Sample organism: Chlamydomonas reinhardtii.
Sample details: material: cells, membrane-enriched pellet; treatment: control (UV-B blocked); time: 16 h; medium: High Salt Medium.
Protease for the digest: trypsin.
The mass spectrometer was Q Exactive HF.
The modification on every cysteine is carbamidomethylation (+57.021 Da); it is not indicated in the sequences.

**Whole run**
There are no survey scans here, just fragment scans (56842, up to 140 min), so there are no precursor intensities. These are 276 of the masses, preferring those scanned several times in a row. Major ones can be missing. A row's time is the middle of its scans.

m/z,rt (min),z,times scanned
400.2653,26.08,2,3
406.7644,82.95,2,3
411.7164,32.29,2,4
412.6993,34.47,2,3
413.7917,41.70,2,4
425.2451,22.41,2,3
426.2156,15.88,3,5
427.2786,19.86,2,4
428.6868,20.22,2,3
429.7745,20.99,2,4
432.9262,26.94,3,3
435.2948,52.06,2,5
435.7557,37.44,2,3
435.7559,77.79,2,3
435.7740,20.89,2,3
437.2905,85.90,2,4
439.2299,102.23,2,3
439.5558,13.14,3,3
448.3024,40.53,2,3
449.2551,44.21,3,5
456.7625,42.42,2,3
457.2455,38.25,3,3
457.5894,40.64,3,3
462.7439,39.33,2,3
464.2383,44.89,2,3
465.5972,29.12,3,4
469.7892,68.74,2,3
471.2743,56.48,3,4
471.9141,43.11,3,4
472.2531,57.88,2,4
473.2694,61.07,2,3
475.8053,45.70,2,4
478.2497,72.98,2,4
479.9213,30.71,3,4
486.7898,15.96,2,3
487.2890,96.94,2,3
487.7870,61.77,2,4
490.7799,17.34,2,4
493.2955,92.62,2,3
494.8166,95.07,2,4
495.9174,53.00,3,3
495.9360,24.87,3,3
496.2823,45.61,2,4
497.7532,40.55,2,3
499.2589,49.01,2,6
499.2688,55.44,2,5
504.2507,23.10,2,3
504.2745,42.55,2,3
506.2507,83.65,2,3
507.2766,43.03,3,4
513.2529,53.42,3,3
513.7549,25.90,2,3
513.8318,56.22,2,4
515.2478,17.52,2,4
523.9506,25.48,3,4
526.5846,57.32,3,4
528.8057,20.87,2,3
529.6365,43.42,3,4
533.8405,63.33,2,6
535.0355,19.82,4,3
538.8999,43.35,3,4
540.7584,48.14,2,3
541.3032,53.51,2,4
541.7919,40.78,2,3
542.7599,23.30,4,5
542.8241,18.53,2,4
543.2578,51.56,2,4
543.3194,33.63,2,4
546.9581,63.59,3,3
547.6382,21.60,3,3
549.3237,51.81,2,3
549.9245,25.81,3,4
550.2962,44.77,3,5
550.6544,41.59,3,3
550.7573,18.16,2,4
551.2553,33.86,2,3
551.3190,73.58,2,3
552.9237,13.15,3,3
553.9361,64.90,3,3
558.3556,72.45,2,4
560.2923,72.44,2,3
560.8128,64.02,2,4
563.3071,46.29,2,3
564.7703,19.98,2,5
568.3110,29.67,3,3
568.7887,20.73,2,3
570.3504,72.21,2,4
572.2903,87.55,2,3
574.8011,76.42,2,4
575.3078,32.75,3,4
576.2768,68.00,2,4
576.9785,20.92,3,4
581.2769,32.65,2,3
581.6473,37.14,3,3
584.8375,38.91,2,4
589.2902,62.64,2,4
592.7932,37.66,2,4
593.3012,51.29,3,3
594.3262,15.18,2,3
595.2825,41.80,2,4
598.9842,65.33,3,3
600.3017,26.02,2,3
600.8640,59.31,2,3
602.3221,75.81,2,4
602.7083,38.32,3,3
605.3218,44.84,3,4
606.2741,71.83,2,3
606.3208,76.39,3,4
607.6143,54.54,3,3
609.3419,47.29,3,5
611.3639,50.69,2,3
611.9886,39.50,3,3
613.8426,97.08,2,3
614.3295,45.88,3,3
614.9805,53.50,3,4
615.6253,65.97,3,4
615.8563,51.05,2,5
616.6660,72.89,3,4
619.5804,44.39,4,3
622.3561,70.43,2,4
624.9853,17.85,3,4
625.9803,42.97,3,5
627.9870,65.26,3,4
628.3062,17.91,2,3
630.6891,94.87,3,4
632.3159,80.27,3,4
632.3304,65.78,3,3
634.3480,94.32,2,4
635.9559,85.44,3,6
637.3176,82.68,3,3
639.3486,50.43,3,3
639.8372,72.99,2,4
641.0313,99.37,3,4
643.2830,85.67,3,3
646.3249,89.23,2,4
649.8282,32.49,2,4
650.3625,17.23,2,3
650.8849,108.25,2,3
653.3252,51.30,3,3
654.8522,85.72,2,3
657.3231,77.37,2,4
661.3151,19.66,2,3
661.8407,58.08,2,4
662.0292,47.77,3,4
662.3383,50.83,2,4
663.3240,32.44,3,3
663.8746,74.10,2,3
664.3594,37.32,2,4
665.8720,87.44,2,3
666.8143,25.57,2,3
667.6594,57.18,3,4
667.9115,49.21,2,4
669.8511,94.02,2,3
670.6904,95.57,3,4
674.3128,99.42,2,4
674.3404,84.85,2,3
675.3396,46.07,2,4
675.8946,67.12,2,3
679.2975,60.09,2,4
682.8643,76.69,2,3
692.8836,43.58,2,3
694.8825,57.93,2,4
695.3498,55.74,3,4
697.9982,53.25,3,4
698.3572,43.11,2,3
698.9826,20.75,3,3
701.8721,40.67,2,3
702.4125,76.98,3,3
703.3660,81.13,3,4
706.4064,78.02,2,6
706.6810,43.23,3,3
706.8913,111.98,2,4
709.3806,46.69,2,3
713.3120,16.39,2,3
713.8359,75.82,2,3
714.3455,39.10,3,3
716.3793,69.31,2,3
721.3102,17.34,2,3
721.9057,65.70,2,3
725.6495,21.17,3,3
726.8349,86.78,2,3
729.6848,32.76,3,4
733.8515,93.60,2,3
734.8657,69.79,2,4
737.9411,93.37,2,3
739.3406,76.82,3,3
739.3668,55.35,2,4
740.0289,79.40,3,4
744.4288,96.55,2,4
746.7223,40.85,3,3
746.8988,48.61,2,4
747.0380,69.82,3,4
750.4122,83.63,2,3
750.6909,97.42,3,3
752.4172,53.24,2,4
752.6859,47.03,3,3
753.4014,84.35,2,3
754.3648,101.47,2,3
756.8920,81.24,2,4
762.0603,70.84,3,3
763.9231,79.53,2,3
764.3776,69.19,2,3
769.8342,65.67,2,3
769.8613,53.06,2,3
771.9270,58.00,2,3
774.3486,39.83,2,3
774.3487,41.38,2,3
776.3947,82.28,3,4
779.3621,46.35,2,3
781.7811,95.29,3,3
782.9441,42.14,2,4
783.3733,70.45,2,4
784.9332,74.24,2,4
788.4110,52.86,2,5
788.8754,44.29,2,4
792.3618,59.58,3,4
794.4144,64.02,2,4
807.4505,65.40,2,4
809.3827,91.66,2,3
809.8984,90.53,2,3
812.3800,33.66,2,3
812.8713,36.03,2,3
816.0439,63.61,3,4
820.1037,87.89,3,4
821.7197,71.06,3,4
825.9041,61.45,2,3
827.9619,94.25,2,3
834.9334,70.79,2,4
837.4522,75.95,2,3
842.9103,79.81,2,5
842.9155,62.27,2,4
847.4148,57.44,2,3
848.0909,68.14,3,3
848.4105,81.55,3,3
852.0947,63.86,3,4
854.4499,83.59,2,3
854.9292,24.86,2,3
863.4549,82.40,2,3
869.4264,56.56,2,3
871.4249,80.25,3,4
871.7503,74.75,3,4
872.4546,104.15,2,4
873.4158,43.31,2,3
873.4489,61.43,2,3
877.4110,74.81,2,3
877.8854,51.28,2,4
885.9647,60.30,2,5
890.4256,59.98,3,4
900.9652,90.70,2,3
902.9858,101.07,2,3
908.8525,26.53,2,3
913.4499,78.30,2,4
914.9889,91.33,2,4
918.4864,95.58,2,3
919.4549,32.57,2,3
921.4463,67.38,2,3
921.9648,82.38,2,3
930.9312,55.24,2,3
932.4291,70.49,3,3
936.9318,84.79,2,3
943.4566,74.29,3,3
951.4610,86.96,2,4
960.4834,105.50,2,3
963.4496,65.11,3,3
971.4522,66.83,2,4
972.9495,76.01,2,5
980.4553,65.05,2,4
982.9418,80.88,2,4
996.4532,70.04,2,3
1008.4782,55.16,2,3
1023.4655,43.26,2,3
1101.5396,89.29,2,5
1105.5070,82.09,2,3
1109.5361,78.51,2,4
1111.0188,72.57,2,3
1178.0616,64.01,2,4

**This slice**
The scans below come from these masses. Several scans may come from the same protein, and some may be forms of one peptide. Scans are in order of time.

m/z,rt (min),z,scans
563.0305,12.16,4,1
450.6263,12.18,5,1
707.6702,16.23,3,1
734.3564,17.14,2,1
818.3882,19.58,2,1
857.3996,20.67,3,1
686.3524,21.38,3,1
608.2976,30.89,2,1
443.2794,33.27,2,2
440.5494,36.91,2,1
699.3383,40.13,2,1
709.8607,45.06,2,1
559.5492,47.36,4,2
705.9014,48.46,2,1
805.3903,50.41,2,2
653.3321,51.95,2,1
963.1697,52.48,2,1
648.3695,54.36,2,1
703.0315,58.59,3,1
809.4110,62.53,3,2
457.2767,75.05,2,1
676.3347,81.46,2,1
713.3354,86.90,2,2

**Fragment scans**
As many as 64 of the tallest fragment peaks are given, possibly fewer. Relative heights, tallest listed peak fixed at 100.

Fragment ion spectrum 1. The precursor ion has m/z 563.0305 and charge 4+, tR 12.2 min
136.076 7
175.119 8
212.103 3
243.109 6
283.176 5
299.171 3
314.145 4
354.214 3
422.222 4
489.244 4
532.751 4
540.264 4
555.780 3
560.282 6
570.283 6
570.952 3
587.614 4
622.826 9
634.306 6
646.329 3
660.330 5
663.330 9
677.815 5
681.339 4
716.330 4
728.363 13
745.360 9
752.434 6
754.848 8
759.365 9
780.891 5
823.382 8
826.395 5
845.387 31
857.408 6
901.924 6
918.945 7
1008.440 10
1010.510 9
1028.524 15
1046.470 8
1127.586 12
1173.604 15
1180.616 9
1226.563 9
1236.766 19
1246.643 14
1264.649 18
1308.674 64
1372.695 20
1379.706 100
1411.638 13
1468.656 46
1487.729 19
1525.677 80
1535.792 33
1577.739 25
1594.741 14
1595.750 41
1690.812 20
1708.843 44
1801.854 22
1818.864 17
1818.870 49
Interpretation: GGQAVQLSEDHVPDREAERR
Assignment confidence: 99%
Alternatives: none
Source protein: PPM-type phosphatase domain-containing protein (CHLRE_08g365632v5, A0A2K3DGU8)
Assigned peaks:
  1818.87 y15-18
  1708.84 y14
  1595.75 y13
  1577.74 y13-18
  1690.81 y14-18
  1264.65 y10
  1028.52 y8
  1246.64 y10-18
  1127.59 y9
  1010.51 y8-18
  175.12 y1
  918.95 y15^2
  570.28 y14^3
  243.11 b3
  681.34 y11-18^2
  314.15 b4
  422.22 y10^3
  299.17 int(QAV)
  555.78 y9-17^2

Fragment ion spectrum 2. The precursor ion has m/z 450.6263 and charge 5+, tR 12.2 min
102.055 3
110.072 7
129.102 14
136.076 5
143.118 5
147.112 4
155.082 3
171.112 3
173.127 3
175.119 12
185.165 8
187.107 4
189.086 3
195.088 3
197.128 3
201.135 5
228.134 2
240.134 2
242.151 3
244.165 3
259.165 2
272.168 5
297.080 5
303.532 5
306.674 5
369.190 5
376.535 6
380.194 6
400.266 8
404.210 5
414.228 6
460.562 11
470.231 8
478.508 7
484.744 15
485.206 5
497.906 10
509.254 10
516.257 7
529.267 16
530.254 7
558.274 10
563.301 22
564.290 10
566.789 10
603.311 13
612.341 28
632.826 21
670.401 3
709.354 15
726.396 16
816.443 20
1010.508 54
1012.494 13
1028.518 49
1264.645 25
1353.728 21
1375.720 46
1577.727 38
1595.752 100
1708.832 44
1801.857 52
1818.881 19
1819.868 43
Same neutral mass as scan 1, at another charge and at about the same time. The peaks in common include that scan's y1, y8, y10, y13 and y14.
Interpretation: GGQAVQLSEDHVPDREAERR
Assignment confidence: 90%
Alternatives: none
Source protein: PPM-type phosphatase domain-containing protein (CHLRE_08g365632v5, A0A2K3DGU8)
Assigned peaks:
  1595.75 y13
  1010.51 y8-18
  1028.52 y8
  1708.83 y14
  1819.87 y15-17
  1577.73 y13-18
  1264.65 y10
  632.83 y10^2
  816.44 y6
  1818.88 y15-18
  175.12 y1
  460.56 y11^3
  564.29 y9^2
  110.07 Imm-H
  376.54 y9^3
  143.12 int(AV-28)
  369.19 int(PDR)
  242.15 int(QL)
  197.13 int(VP)
  102.06 Imm-E
  171.11 int(AV)
  228.13 int(VQ)

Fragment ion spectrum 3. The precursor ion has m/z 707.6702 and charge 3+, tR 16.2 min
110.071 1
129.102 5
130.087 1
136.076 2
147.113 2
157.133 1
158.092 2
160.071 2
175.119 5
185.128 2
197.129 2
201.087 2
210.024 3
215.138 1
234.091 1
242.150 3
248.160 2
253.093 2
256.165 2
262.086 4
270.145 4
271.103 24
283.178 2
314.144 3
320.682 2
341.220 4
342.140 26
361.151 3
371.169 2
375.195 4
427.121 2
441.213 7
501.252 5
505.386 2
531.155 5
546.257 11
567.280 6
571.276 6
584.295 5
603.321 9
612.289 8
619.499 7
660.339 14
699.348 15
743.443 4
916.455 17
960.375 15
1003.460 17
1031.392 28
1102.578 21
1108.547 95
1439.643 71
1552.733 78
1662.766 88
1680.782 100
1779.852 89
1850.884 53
Interpretation: (+27.99)-GGQAVQLSEDHVPDREAER
Assignment confidence: 80%
Alternatives: none
Source protein: PPM-type phosphatase domain-containing protein (CHLRE_08g365632v5, A0A2K3DGU8), if the peptide is right
Assigned peaks:
  1680.78 y14
  1108.55 y9
  1779.85 y15
  1662.77 y14-18
  1552.73 y13
  1439.64 y12
  1850.88 y16
  342.14 b4
  271.10 b3
  660.34 y5
  546.26 y9-17^2
  612.29 y10^2
  441.21 b5
  175.12 y1
  375.20 y3
  242.15 int(QL)
  314.14 a4
  253.09 b3-18
  197.13 int(VP)
  201.09 int(EA)
  158.09 y1-17
  110.07 Imm-H

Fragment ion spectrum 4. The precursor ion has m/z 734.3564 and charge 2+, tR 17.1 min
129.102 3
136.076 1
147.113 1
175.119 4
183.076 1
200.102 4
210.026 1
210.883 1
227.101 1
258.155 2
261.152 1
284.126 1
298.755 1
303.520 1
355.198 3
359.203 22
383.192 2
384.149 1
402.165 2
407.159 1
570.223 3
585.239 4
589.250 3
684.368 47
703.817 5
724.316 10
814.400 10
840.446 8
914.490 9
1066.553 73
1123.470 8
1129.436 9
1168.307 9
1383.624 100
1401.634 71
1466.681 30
Interpretation: AQSDPEGVPLDPSR
Assignment confidence: 90%
Alternatives: none
Source protein: NAD(P)-binding domain-containing protein (CHLRE_06g274650v5, A0A2K3DNJ3)
Assigned peaks:
  1066.55 y10
  684.37 y6
  359.20 y3
  840.45 y8
  200.10 b2
  175.12 y1
  383.19 int(PEGV)
  402.17 b4
  384.15 b4-18
  284.13 int(PEG)
  183.08 b2-17

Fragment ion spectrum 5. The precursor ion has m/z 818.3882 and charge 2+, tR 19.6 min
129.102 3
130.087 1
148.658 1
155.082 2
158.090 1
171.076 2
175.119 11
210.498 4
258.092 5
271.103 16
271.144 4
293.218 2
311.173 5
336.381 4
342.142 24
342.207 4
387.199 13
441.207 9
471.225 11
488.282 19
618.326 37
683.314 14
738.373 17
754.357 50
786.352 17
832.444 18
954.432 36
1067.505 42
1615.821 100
Interpretation: (+27.99)-GGQAVQLSEDHVPDR
Assignment confidence: 70%
Alternatives: none
Source protein: PPM-type phosphatase domain-containing protein (CHLRE_08g365632v5, A0A2K3DGU8), if the peptide is right
Assigned peaks:
  1067.51 y9
  954.43 y8
  342.14 b4
  738.37 y13-18^2
  271.10 b3
  387.20 y3
  175.12 y1
  441.21 b5
  158.09 y1-17

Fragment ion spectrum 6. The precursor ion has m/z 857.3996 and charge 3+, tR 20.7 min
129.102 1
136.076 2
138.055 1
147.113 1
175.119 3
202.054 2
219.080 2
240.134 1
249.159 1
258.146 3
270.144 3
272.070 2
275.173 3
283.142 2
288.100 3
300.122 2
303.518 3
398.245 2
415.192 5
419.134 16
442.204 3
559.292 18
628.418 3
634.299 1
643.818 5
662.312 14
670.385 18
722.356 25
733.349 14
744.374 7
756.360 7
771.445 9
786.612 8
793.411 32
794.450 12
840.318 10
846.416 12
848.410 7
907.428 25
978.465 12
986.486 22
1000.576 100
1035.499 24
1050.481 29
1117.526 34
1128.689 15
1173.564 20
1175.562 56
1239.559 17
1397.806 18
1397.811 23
Interpretation: ASANAAQAANANLYGM(+15.99)GANAYGQAGAR
Assignment confidence: 90%
Alternatives: none
Source protein: Uncharacterized protein (CHLRE_09g400050v5, A0A2K3DCX4)
Assigned peaks:
  907.43 y9
  722.36 y7
  1035.50 y11
  559.29 y6
  1239.56 y13
  978.47 y10
  756.36 b9
  415.19 b5
  175.12 y1
  136.08 Imm-Y

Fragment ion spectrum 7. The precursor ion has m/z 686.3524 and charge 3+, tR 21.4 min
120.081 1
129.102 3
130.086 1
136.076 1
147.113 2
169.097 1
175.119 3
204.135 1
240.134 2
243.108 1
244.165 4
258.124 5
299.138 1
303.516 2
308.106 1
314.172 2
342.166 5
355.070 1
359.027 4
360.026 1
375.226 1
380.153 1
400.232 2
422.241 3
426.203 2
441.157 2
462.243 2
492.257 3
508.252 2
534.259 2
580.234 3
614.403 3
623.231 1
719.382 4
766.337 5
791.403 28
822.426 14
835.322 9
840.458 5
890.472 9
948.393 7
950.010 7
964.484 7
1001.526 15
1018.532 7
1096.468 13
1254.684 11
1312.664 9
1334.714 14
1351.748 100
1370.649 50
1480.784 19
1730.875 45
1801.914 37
Interpretation: SAPASYEPPVSLSASGRPQR
Assignment confidence: 90%
Alternatives: none
Source protein: Uncharacterized protein (CHLRE_09g400050v5, A0A2K3DCX4)
Assigned peaks:
  1351.75 y13
  1730.88 y16
  1801.91 y17
  1480.78 y14
  822.43 y15^2
  1334.71 y13-17
  1254.68 y12
  175.12 y1
  240.13 int(APA)
  400.23 y3
  169.10 int(AP)
  136.08 Imm-Y

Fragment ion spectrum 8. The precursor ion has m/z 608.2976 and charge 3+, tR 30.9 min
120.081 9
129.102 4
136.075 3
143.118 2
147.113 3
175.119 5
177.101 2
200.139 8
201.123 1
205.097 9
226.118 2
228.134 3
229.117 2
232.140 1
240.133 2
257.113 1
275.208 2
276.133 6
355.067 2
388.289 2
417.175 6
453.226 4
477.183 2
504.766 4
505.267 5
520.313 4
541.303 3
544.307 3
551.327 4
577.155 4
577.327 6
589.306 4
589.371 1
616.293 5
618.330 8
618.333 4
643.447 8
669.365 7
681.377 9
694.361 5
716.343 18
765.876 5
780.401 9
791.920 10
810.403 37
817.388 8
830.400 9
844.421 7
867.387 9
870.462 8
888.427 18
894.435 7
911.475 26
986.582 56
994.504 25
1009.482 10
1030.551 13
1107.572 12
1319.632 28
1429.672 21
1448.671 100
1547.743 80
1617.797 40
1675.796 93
Interpretation: FGAVED(-18.01)AFVATDRETGR
Assignment confidence: 80%
Alternatives: none
Source protein: RRM domain-containing protein (CHLRE_09g392350v5, A0A2K3DDE6), if the peptide is right
Assigned peaks:
  1448.67 y13
  1675.80 y16
  1547.74 y14
  1319.63 y12
  120.08 Imm-F
  205.10 b2
  817.39 y7-17
  276.13 b3
  175.12 y1
  618.33 y5
  453.23 y8^2
  228.13 int(GAV)
  229.12 int(VE)
  177.10 a2
  201.12 int(VE-28)
  232.14 y2

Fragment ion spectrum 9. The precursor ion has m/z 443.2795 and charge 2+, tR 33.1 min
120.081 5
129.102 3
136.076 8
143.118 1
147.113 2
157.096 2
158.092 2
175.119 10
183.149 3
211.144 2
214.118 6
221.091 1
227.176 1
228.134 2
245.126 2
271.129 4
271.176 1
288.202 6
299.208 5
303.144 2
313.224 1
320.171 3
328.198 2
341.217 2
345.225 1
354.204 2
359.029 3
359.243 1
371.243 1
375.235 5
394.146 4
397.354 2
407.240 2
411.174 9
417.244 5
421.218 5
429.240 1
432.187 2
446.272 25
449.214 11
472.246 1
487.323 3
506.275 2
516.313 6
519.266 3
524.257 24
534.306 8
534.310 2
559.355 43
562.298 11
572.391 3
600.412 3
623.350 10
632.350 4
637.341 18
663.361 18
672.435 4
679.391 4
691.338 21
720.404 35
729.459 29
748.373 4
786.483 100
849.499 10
Interpretation: VGGLLALSR
Assignment confidence: 98%
Alternatives: none
Source protein: PPM-type phosphatase domain-containing protein (CHLRE_08g365632v5, A0A2K3DGU8)
Assigned peaks:
  786.48 y8
  559.36 y5
  729.46 y7
  446.27 y4
  175.12 y1
  214.12 b3
  375.24 y3
  672.44 y6
  129.10 a2
  228.13 int(GGL)
  157.10 b2
  341.22 int(GGLL)
  158.09 y1-17
  245.13 y2-17
  227.18 int(LL)
  429.24 y4-17
  271.18 y5-18^2

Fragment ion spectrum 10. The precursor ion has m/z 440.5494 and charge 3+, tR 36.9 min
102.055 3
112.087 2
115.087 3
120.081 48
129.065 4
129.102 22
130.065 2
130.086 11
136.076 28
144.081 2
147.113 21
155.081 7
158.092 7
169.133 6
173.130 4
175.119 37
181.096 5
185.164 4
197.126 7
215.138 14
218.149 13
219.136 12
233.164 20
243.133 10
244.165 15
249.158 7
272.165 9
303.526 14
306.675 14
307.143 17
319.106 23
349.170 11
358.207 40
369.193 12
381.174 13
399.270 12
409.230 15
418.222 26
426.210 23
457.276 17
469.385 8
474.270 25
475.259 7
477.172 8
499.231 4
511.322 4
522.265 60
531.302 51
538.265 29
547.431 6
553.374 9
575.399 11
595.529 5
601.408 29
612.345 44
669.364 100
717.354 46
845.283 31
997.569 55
Interpretation: unassigned

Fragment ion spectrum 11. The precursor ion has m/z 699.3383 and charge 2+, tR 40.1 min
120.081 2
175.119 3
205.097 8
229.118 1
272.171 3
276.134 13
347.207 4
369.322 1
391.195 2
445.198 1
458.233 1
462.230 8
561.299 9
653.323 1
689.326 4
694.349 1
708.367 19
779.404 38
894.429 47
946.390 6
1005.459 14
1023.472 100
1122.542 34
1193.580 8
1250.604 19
Interpretation: FGAVEDAFVATDR
Assignment confidence: 99%
Alternatives: none
Source protein: RRM domain-containing protein (CHLRE_09g392350v5, A0A2K3DDE6)
Assigned peaks:
  1023.47 y9
  894.43 y8
  779.40 y7
  1122.54 y10
  1250.60 y12
  708.37 y6
  1005.46 y9-18
  276.13 b3
  561.30 y5
  205.10 b2
  1193.58 y11
  462.23 y4
  175.12 y1
  120.08 Imm-F
  391.20 y3
  229.12 int(VE)

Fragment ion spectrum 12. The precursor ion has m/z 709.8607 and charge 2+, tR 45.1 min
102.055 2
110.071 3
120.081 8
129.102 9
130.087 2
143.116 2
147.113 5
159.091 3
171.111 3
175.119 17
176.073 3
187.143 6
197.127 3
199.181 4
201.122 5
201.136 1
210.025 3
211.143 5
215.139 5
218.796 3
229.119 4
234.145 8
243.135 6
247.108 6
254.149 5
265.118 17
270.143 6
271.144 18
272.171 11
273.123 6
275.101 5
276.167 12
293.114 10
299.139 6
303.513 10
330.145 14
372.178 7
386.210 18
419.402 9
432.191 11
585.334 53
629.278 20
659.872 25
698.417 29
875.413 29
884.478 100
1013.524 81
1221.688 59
Interpretation: EYLEGELPAIER
Assignment confidence: 99%
Alternatives: none
Source protein: MIF4G domain-containing protein (CHLRE_12g524100v5, A0A2K3D496)
Assigned peaks:
  884.48 y8
  1013.52 y9
  585.33 y5
  698.42 y6
  265.12 a2
  175.12 y1
  293.11 b2
  243.14 int(LE)
  275.10 b2-18
  211.14 int(LP)
  215.14 int(LE-28)
  102.06 a1

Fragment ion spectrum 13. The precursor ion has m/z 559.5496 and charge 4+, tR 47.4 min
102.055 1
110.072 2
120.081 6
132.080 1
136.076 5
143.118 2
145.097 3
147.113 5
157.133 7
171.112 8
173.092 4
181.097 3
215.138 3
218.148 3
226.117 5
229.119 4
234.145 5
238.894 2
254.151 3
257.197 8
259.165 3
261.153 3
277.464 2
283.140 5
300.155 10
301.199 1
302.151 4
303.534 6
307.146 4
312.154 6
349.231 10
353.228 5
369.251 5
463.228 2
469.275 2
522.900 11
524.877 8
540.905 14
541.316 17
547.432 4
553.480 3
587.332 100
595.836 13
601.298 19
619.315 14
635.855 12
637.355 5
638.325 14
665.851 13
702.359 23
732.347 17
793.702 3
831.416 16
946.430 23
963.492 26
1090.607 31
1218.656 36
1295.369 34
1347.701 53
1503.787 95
Interpretation: KYEPTIGVEVRPLDFTTNR
Assignment confidence: 90%
Alternatives: none
Source protein: GTP-binding nuclear protein (CHLRE_03g191050v5, A8IRX5)
Assigned peaks:
  1503.79 y13
  1347.70 y11
  1218.66 y10
  963.49 y8
  601.30 b5-18
  638.33 y5
  619.32 b5
  120.08 Imm-F
  353.23 int(VRP)
  136.08 Imm-Y
  102.06 Imm-E

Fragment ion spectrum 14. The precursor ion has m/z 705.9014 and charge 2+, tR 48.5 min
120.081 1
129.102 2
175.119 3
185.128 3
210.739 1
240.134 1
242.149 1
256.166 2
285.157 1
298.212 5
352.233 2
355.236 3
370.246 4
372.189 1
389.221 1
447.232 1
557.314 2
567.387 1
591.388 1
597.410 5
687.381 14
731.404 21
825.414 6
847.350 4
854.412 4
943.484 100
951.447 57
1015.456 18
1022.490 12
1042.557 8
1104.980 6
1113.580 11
Interpretation: IALAVPDSGGIIER
Assignment confidence: 90%
Alternatives: none
Source protein: Beta-adaptin appendage C-terminal subdomain domain-containing protein (CHLRE_05g234665v5, A0A2K3DSP0)
Assigned peaks:
  943.48 y9
  731.40 y7
  1113.58 y11
  1042.56 y10
  298.21 b3
  175.12 y1
  355.24 int(ALAV)
  185.13 b2
  256.17 int(ALA)

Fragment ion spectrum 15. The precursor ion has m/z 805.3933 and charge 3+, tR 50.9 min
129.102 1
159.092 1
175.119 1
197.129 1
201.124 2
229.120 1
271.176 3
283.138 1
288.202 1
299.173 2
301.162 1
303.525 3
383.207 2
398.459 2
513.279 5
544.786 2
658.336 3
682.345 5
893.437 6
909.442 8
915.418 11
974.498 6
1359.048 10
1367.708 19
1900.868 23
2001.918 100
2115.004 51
Interpretation: GAGLITAAEEAAAREEQQQQGER picked at isotope +1
Assignment confidence: 60%
Alternatives: KEDDGDQRPVRGM(+15.99)NGSDRPLR (10%)
Different peptides fit this precursor.
Source protein: Uncharacterized protein (CHLRE_09g402997v5, A0A2K3DF58), if the peptide is right
Assigned peaks (first sequence):
  2001.92 y18
  2115.00 y19
  1900.87 y17
  915.42 y16^2
  271.18 a4
  299.17 b4
  175.12 y1

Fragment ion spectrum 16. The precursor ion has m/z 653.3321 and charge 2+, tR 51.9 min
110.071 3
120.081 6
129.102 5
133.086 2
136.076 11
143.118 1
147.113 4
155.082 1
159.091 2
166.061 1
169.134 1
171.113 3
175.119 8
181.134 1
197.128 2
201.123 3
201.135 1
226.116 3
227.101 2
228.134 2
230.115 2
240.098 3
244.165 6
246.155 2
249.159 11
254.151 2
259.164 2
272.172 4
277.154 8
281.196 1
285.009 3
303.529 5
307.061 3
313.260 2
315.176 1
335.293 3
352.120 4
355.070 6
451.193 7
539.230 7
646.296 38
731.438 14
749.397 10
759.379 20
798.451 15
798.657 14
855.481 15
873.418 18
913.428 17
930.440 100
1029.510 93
Interpretation: LYVGNLSWD(-18.01)TR
Assignment confidence: 60%
Alternatives: LYVGNLS(-18.01)WDTR (20%); LYVGNLSWDT(-18.01)R (10%)
The fragments leave the site open.
Source protein: RRM domain-containing protein (CHLRE_09g392350v5, A0A2K3DDE6)
Assigned peaks (first sequence):
  930.44 y8
  1029.51 y9
  646.30 y5
  759.38 y6
  873.42 y7
  249.16 a2
  136.08 Imm-Y
  277.15 b2
  175.12 y1
  201.12 int(LS)
  228.13 int(NL)
  159.09 Imm-W

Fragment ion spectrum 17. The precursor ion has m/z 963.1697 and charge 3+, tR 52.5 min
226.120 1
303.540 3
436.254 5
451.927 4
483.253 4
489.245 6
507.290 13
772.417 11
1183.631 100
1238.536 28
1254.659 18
Interpretation: APPVAAPGGAATATAGGAATAAPTAAAAVLGGGGGGK picked at isotope +1
Assignment confidence: 60%
Alternatives: none
Source protein: Uncharacterized protein (CHLRE_26g756597v5, A0A2K3CN14), if the peptide is right
Assigned peaks:
  1183.63 y15
  1254.66 y16
  507.29 b6
  772.42 y10
  489.25 y7
  436.25 b5
  483.25 int(PTAAAA)

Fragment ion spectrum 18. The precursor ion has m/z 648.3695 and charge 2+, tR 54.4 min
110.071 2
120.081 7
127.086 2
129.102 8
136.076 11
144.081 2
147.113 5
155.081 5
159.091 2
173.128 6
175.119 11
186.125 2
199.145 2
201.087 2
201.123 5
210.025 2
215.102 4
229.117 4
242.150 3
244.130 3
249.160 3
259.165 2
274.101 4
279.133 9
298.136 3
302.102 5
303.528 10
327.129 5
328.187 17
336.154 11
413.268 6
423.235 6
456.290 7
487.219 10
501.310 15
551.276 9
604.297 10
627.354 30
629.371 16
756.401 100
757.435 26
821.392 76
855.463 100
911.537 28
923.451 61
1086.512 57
Interpretation: VDLLVEGNPLAR
Assignment confidence: 99%
Alternatives: none
Source protein: Uncharacterized protein (CHLRE_09g402997v5, A0A2K3DF58)
Assigned peaks:
  855.46 y8
  756.40 y7
  627.35 y6
  328.19 b3
  175.12 y1
  456.29 y4
  215.10 b2
Likely interfering peptide: SGPRPADLEYVQQALAAR/3 at m/z 648.01, with y5 501.31, y6 629.37, b9 923.45, b10 1086.51

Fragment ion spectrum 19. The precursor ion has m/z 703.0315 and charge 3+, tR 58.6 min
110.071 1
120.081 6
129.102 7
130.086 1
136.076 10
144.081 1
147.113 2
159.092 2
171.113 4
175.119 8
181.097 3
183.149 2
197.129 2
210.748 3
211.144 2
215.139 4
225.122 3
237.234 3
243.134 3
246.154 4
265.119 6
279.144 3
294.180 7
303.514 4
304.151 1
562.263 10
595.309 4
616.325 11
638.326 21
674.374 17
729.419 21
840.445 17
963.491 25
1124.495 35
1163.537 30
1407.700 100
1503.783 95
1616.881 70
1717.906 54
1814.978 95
Compared with scan 13, this peptide measures about 128.10 Da lighter. Shared peaks include scan 13's y5, y8 and y13.
Interpretation: YEPTIGVEVRPLDFTTNR
Assignment confidence: 90%
Alternatives: none
Source protein: GTP-binding nuclear protein (CHLRE_03g191050v5, A8IRX5)
Assigned peaks:
  1814.98 y16
  1503.78 y13
  1616.88 y14
  1717.91 b15
  963.49 y8
  638.33 y5
  136.08 Imm-Y
  175.12 y1
  120.08 Imm-F
  265.12 a2
  215.14 int(TI)
  171.11 int(IG)
  197.13 int(TI-18)
  211.14 int(PL)
  183.15 int(PL-28)

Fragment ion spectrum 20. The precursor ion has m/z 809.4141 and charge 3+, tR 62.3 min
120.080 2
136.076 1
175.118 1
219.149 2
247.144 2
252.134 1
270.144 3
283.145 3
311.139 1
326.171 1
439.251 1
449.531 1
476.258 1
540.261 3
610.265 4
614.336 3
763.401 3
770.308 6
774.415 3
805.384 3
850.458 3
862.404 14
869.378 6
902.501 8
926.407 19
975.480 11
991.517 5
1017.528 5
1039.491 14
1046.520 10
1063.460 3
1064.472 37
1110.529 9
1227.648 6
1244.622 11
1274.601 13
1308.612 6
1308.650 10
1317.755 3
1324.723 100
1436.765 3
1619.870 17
Interpretation: VFTDTYFVEPPLDKDTAQLAR
Assignment confidence: 90%
Alternatives: none
Source protein: Putative D-lactate dehydrogenase (CHLRE_07g324550v5, B0LUZ5)
Assigned peaks:
  1324.72 y12
  902.50 y8
  1227.65 y11
  1017.53 y9
  850.46 y15^2
  614.34 y11^2
  774.42 y7
  1436.77 y13-17
  219.15 a2
  120.08 Imm-F
  247.14 b2
  326.17 int(VEP)
  136.08 Imm-Y
  175.12 y1

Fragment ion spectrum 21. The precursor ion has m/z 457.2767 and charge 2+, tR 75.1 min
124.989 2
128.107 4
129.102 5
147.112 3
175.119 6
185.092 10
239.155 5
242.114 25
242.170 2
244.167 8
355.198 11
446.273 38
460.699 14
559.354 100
Against scan 9, the neutral mass is about 27.99 Da heavier. The peaks in common include scan 9's y1, y4 and y5. Moved by the same mass: that scan's b2 to 185.09, b3 to 242.11.
Interpretation: (+27.99)-VGGLLALSR
Assignment confidence: 90%
Alternatives: none
Source protein: PPM-type phosphatase domain-containing protein (CHLRE_08g365632v5, A0A2K3DGU8)
Assigned peaks:
  559.35 y5
  446.27 y4
  242.11 b3
  355.20 b4
  185.09 b2
  175.12 y1

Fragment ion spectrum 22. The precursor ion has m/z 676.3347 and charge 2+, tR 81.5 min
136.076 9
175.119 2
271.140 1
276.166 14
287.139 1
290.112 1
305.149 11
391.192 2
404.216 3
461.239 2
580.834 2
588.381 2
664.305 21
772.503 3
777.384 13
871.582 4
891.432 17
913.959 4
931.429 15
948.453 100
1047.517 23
Interpretation: (+27.99)-LYVGNLSWDTR
Assignment confidence: 85%
Alternatives: none
Source protein: RRM domain-containing protein (CHLRE_09g392350v5, A0A2K3DDE6)
Assigned peaks:
  948.45 y8
  1047.52 y9
  664.31 y5
  891.43 y7
  931.43 y8-17
  276.17 y2
  777.38 y6
  305.15 b2
  136.08 Imm-Y
  404.22 b3
  461.24 b4
  391.19 y3
  175.12 y1
  287.14 b2-18
  271.14 int(VGN)

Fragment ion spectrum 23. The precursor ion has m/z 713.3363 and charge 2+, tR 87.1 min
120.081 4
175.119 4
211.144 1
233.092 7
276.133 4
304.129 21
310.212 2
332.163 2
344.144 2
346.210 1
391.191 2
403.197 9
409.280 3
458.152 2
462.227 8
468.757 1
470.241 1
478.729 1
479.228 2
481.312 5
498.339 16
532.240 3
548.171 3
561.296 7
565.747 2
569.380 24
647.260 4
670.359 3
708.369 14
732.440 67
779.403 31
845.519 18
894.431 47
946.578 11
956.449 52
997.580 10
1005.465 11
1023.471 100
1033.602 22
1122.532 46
Relative to scan 11, this peptide measures about 28.00 Da heavier. Recurring here: that scan's y3, y4, y5, y6, y7, y8, y9 and y10. Shifted by that mass: that scan's b2 to 233.09, b3 to 304.13.
Interpretation: (+27.99)-FGAVEDAFVATDR
Assignment confidence: 85%
Alternatives: none
Source protein: RRM domain-containing protein (CHLRE_09g392350v5, A0A2K3DDE6)
Assigned peaks:
  1023.47 y9
  894.43 y8
  1122.53 y10
  779.40 y7
  304.13 b3
  708.37 y6
  1005.47 y9-18
  403.20 b4
  462.23 y4
  233.09 b2
  561.30 y5
  647.26 b6
  175.12 y1
  276.13 a3
  120.08 Imm-F
  532.24 b5
  391.19 y3
  344.14 int(VED)

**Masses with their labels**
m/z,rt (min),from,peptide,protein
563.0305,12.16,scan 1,GGQAVQLSEDHVPDREAERR,PPM-type phosphatase domain-containing protein (A0A2K3DGU8)
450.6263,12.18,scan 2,GGQAVQLSEDHVPDREAERR,PPM-type phosphatase domain-containing protein (A0A2K3DGU8)
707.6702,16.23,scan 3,(+27.99)-GGQAVQLSEDHVPDREAER (uncertain),"PPM-type phosphatase domain-containing protein (A0A2K3DGU8), if the peptide is right"
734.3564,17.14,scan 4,AQSDPEGVPLDPSR,NAD(P)-binding domain-containing protein (A0A2K3DNJ3)
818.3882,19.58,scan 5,(+27.99)-GGQAVQLSEDHVPDR (uncertain),"PPM-type phosphatase domain-containing protein (A0A2K3DGU8), if the peptide is right"
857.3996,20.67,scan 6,ASANAAQAANANLYGM(+15.99)GANAYGQAGAR,Uncharacterized protein (A0A2K3DCX4)
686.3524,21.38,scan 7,SAPASYEPPVSLSASGRPQR,Uncharacterized protein (A0A2K3DCX4)
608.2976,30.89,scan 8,FGAVED(-18.01)AFVATDRETGR (uncertain),"RRM domain-containing protein (A0A2K3DDE6), if the peptide is right"
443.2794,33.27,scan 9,VGGLLALSR,PPM-type phosphatase domain-containing protein (A0A2K3DGU8)
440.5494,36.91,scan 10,no label,-
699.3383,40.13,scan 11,FGAVEDAFVATDR,RRM domain-containing protein (A0A2K3DDE6)
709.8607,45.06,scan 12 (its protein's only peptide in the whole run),EYLEGELPAIER,MIF4G domain-containing protein (A0A2K3D496) (rests on one peptide)
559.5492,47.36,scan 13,KYEPTIGVEVRPLDFTTNR,GTP-binding nuclear protein (A8IRX5)
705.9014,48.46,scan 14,IALAVPDSGGIIER,Beta-adaptin appendage C-terminal subdomain domain-containing protein (A0A2K3DSP0)
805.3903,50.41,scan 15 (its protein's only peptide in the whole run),GAGLITAAEEAAAREEQQQQGER picked at isotope +1 (uncertain),"Uncharacterized protein (A0A2K3DF58), if the peptide is right (rests on one peptide)"
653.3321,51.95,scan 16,LYVGNLSWD(-18.01)TR (site uncertain),RRM domain-containing protein (A0A2K3DDE6)
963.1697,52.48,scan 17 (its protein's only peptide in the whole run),APPVAAPGGAATATAGGAATAAPTAAAAVLGGGGGGK picked at isotope +1 (uncertain),"Uncharacterized protein (A0A2K3CN14), if the peptide is right (rests on one peptide)"
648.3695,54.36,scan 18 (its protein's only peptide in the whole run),VDLLVEGNPLAR,Uncharacterized protein (A0A2K3DF58) (rests on one peptide)
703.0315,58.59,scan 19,YEPTIGVEVRPLDFTTNR,GTP-binding nuclear protein (A8IRX5)
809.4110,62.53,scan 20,VFTDTYFVEPPLDKDTAQLAR,Putative D-lactate dehydrogenase (B0LUZ5)
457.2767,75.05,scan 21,(+27.99)-VGGLLALSR,PPM-type phosphatase domain-containing protein (A0A2K3DGU8)
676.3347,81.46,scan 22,(+27.99)-LYVGNLSWDTR,RRM domain-containing protein (A0A2K3DDE6)
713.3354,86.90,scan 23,(+27.99)-FGAVEDAFVATDR,RRM domain-containing protein (A0A2K3DDE6)

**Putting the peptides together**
- Scans 1, 2, 9 and 21: 2 peptides of PPM-type phosphatase domain-containing protein (CHLRE_08g365632v5, A0A2K3DGU8). These scans cover residues 177-196 and 219-227 of its 341 residues. Scans 3 and 5 may belong here too.
- Scans 6 and 7: 2 peptides of Uncharacterized protein (CHLRE_09g400050v5, A0A2K3DCX4). These scans cover residues 372-391 and 444-470 of its 588 residues.
- Scans 11, 16, 22 and 23: 2 peptides of RRM domain-containing protein (CHLRE_09g392350v5, A0A2K3DDE6). These scans cover residues 5-15 and 26-38 of its 170 residues. Scan 8 may belong here too.
- Scans 13 and 19: 2 peptides of GTP-binding nuclear protein (CHLRE_03g191050v5, A8IRX5). These scans cover residues 42-60 of its 223 residues.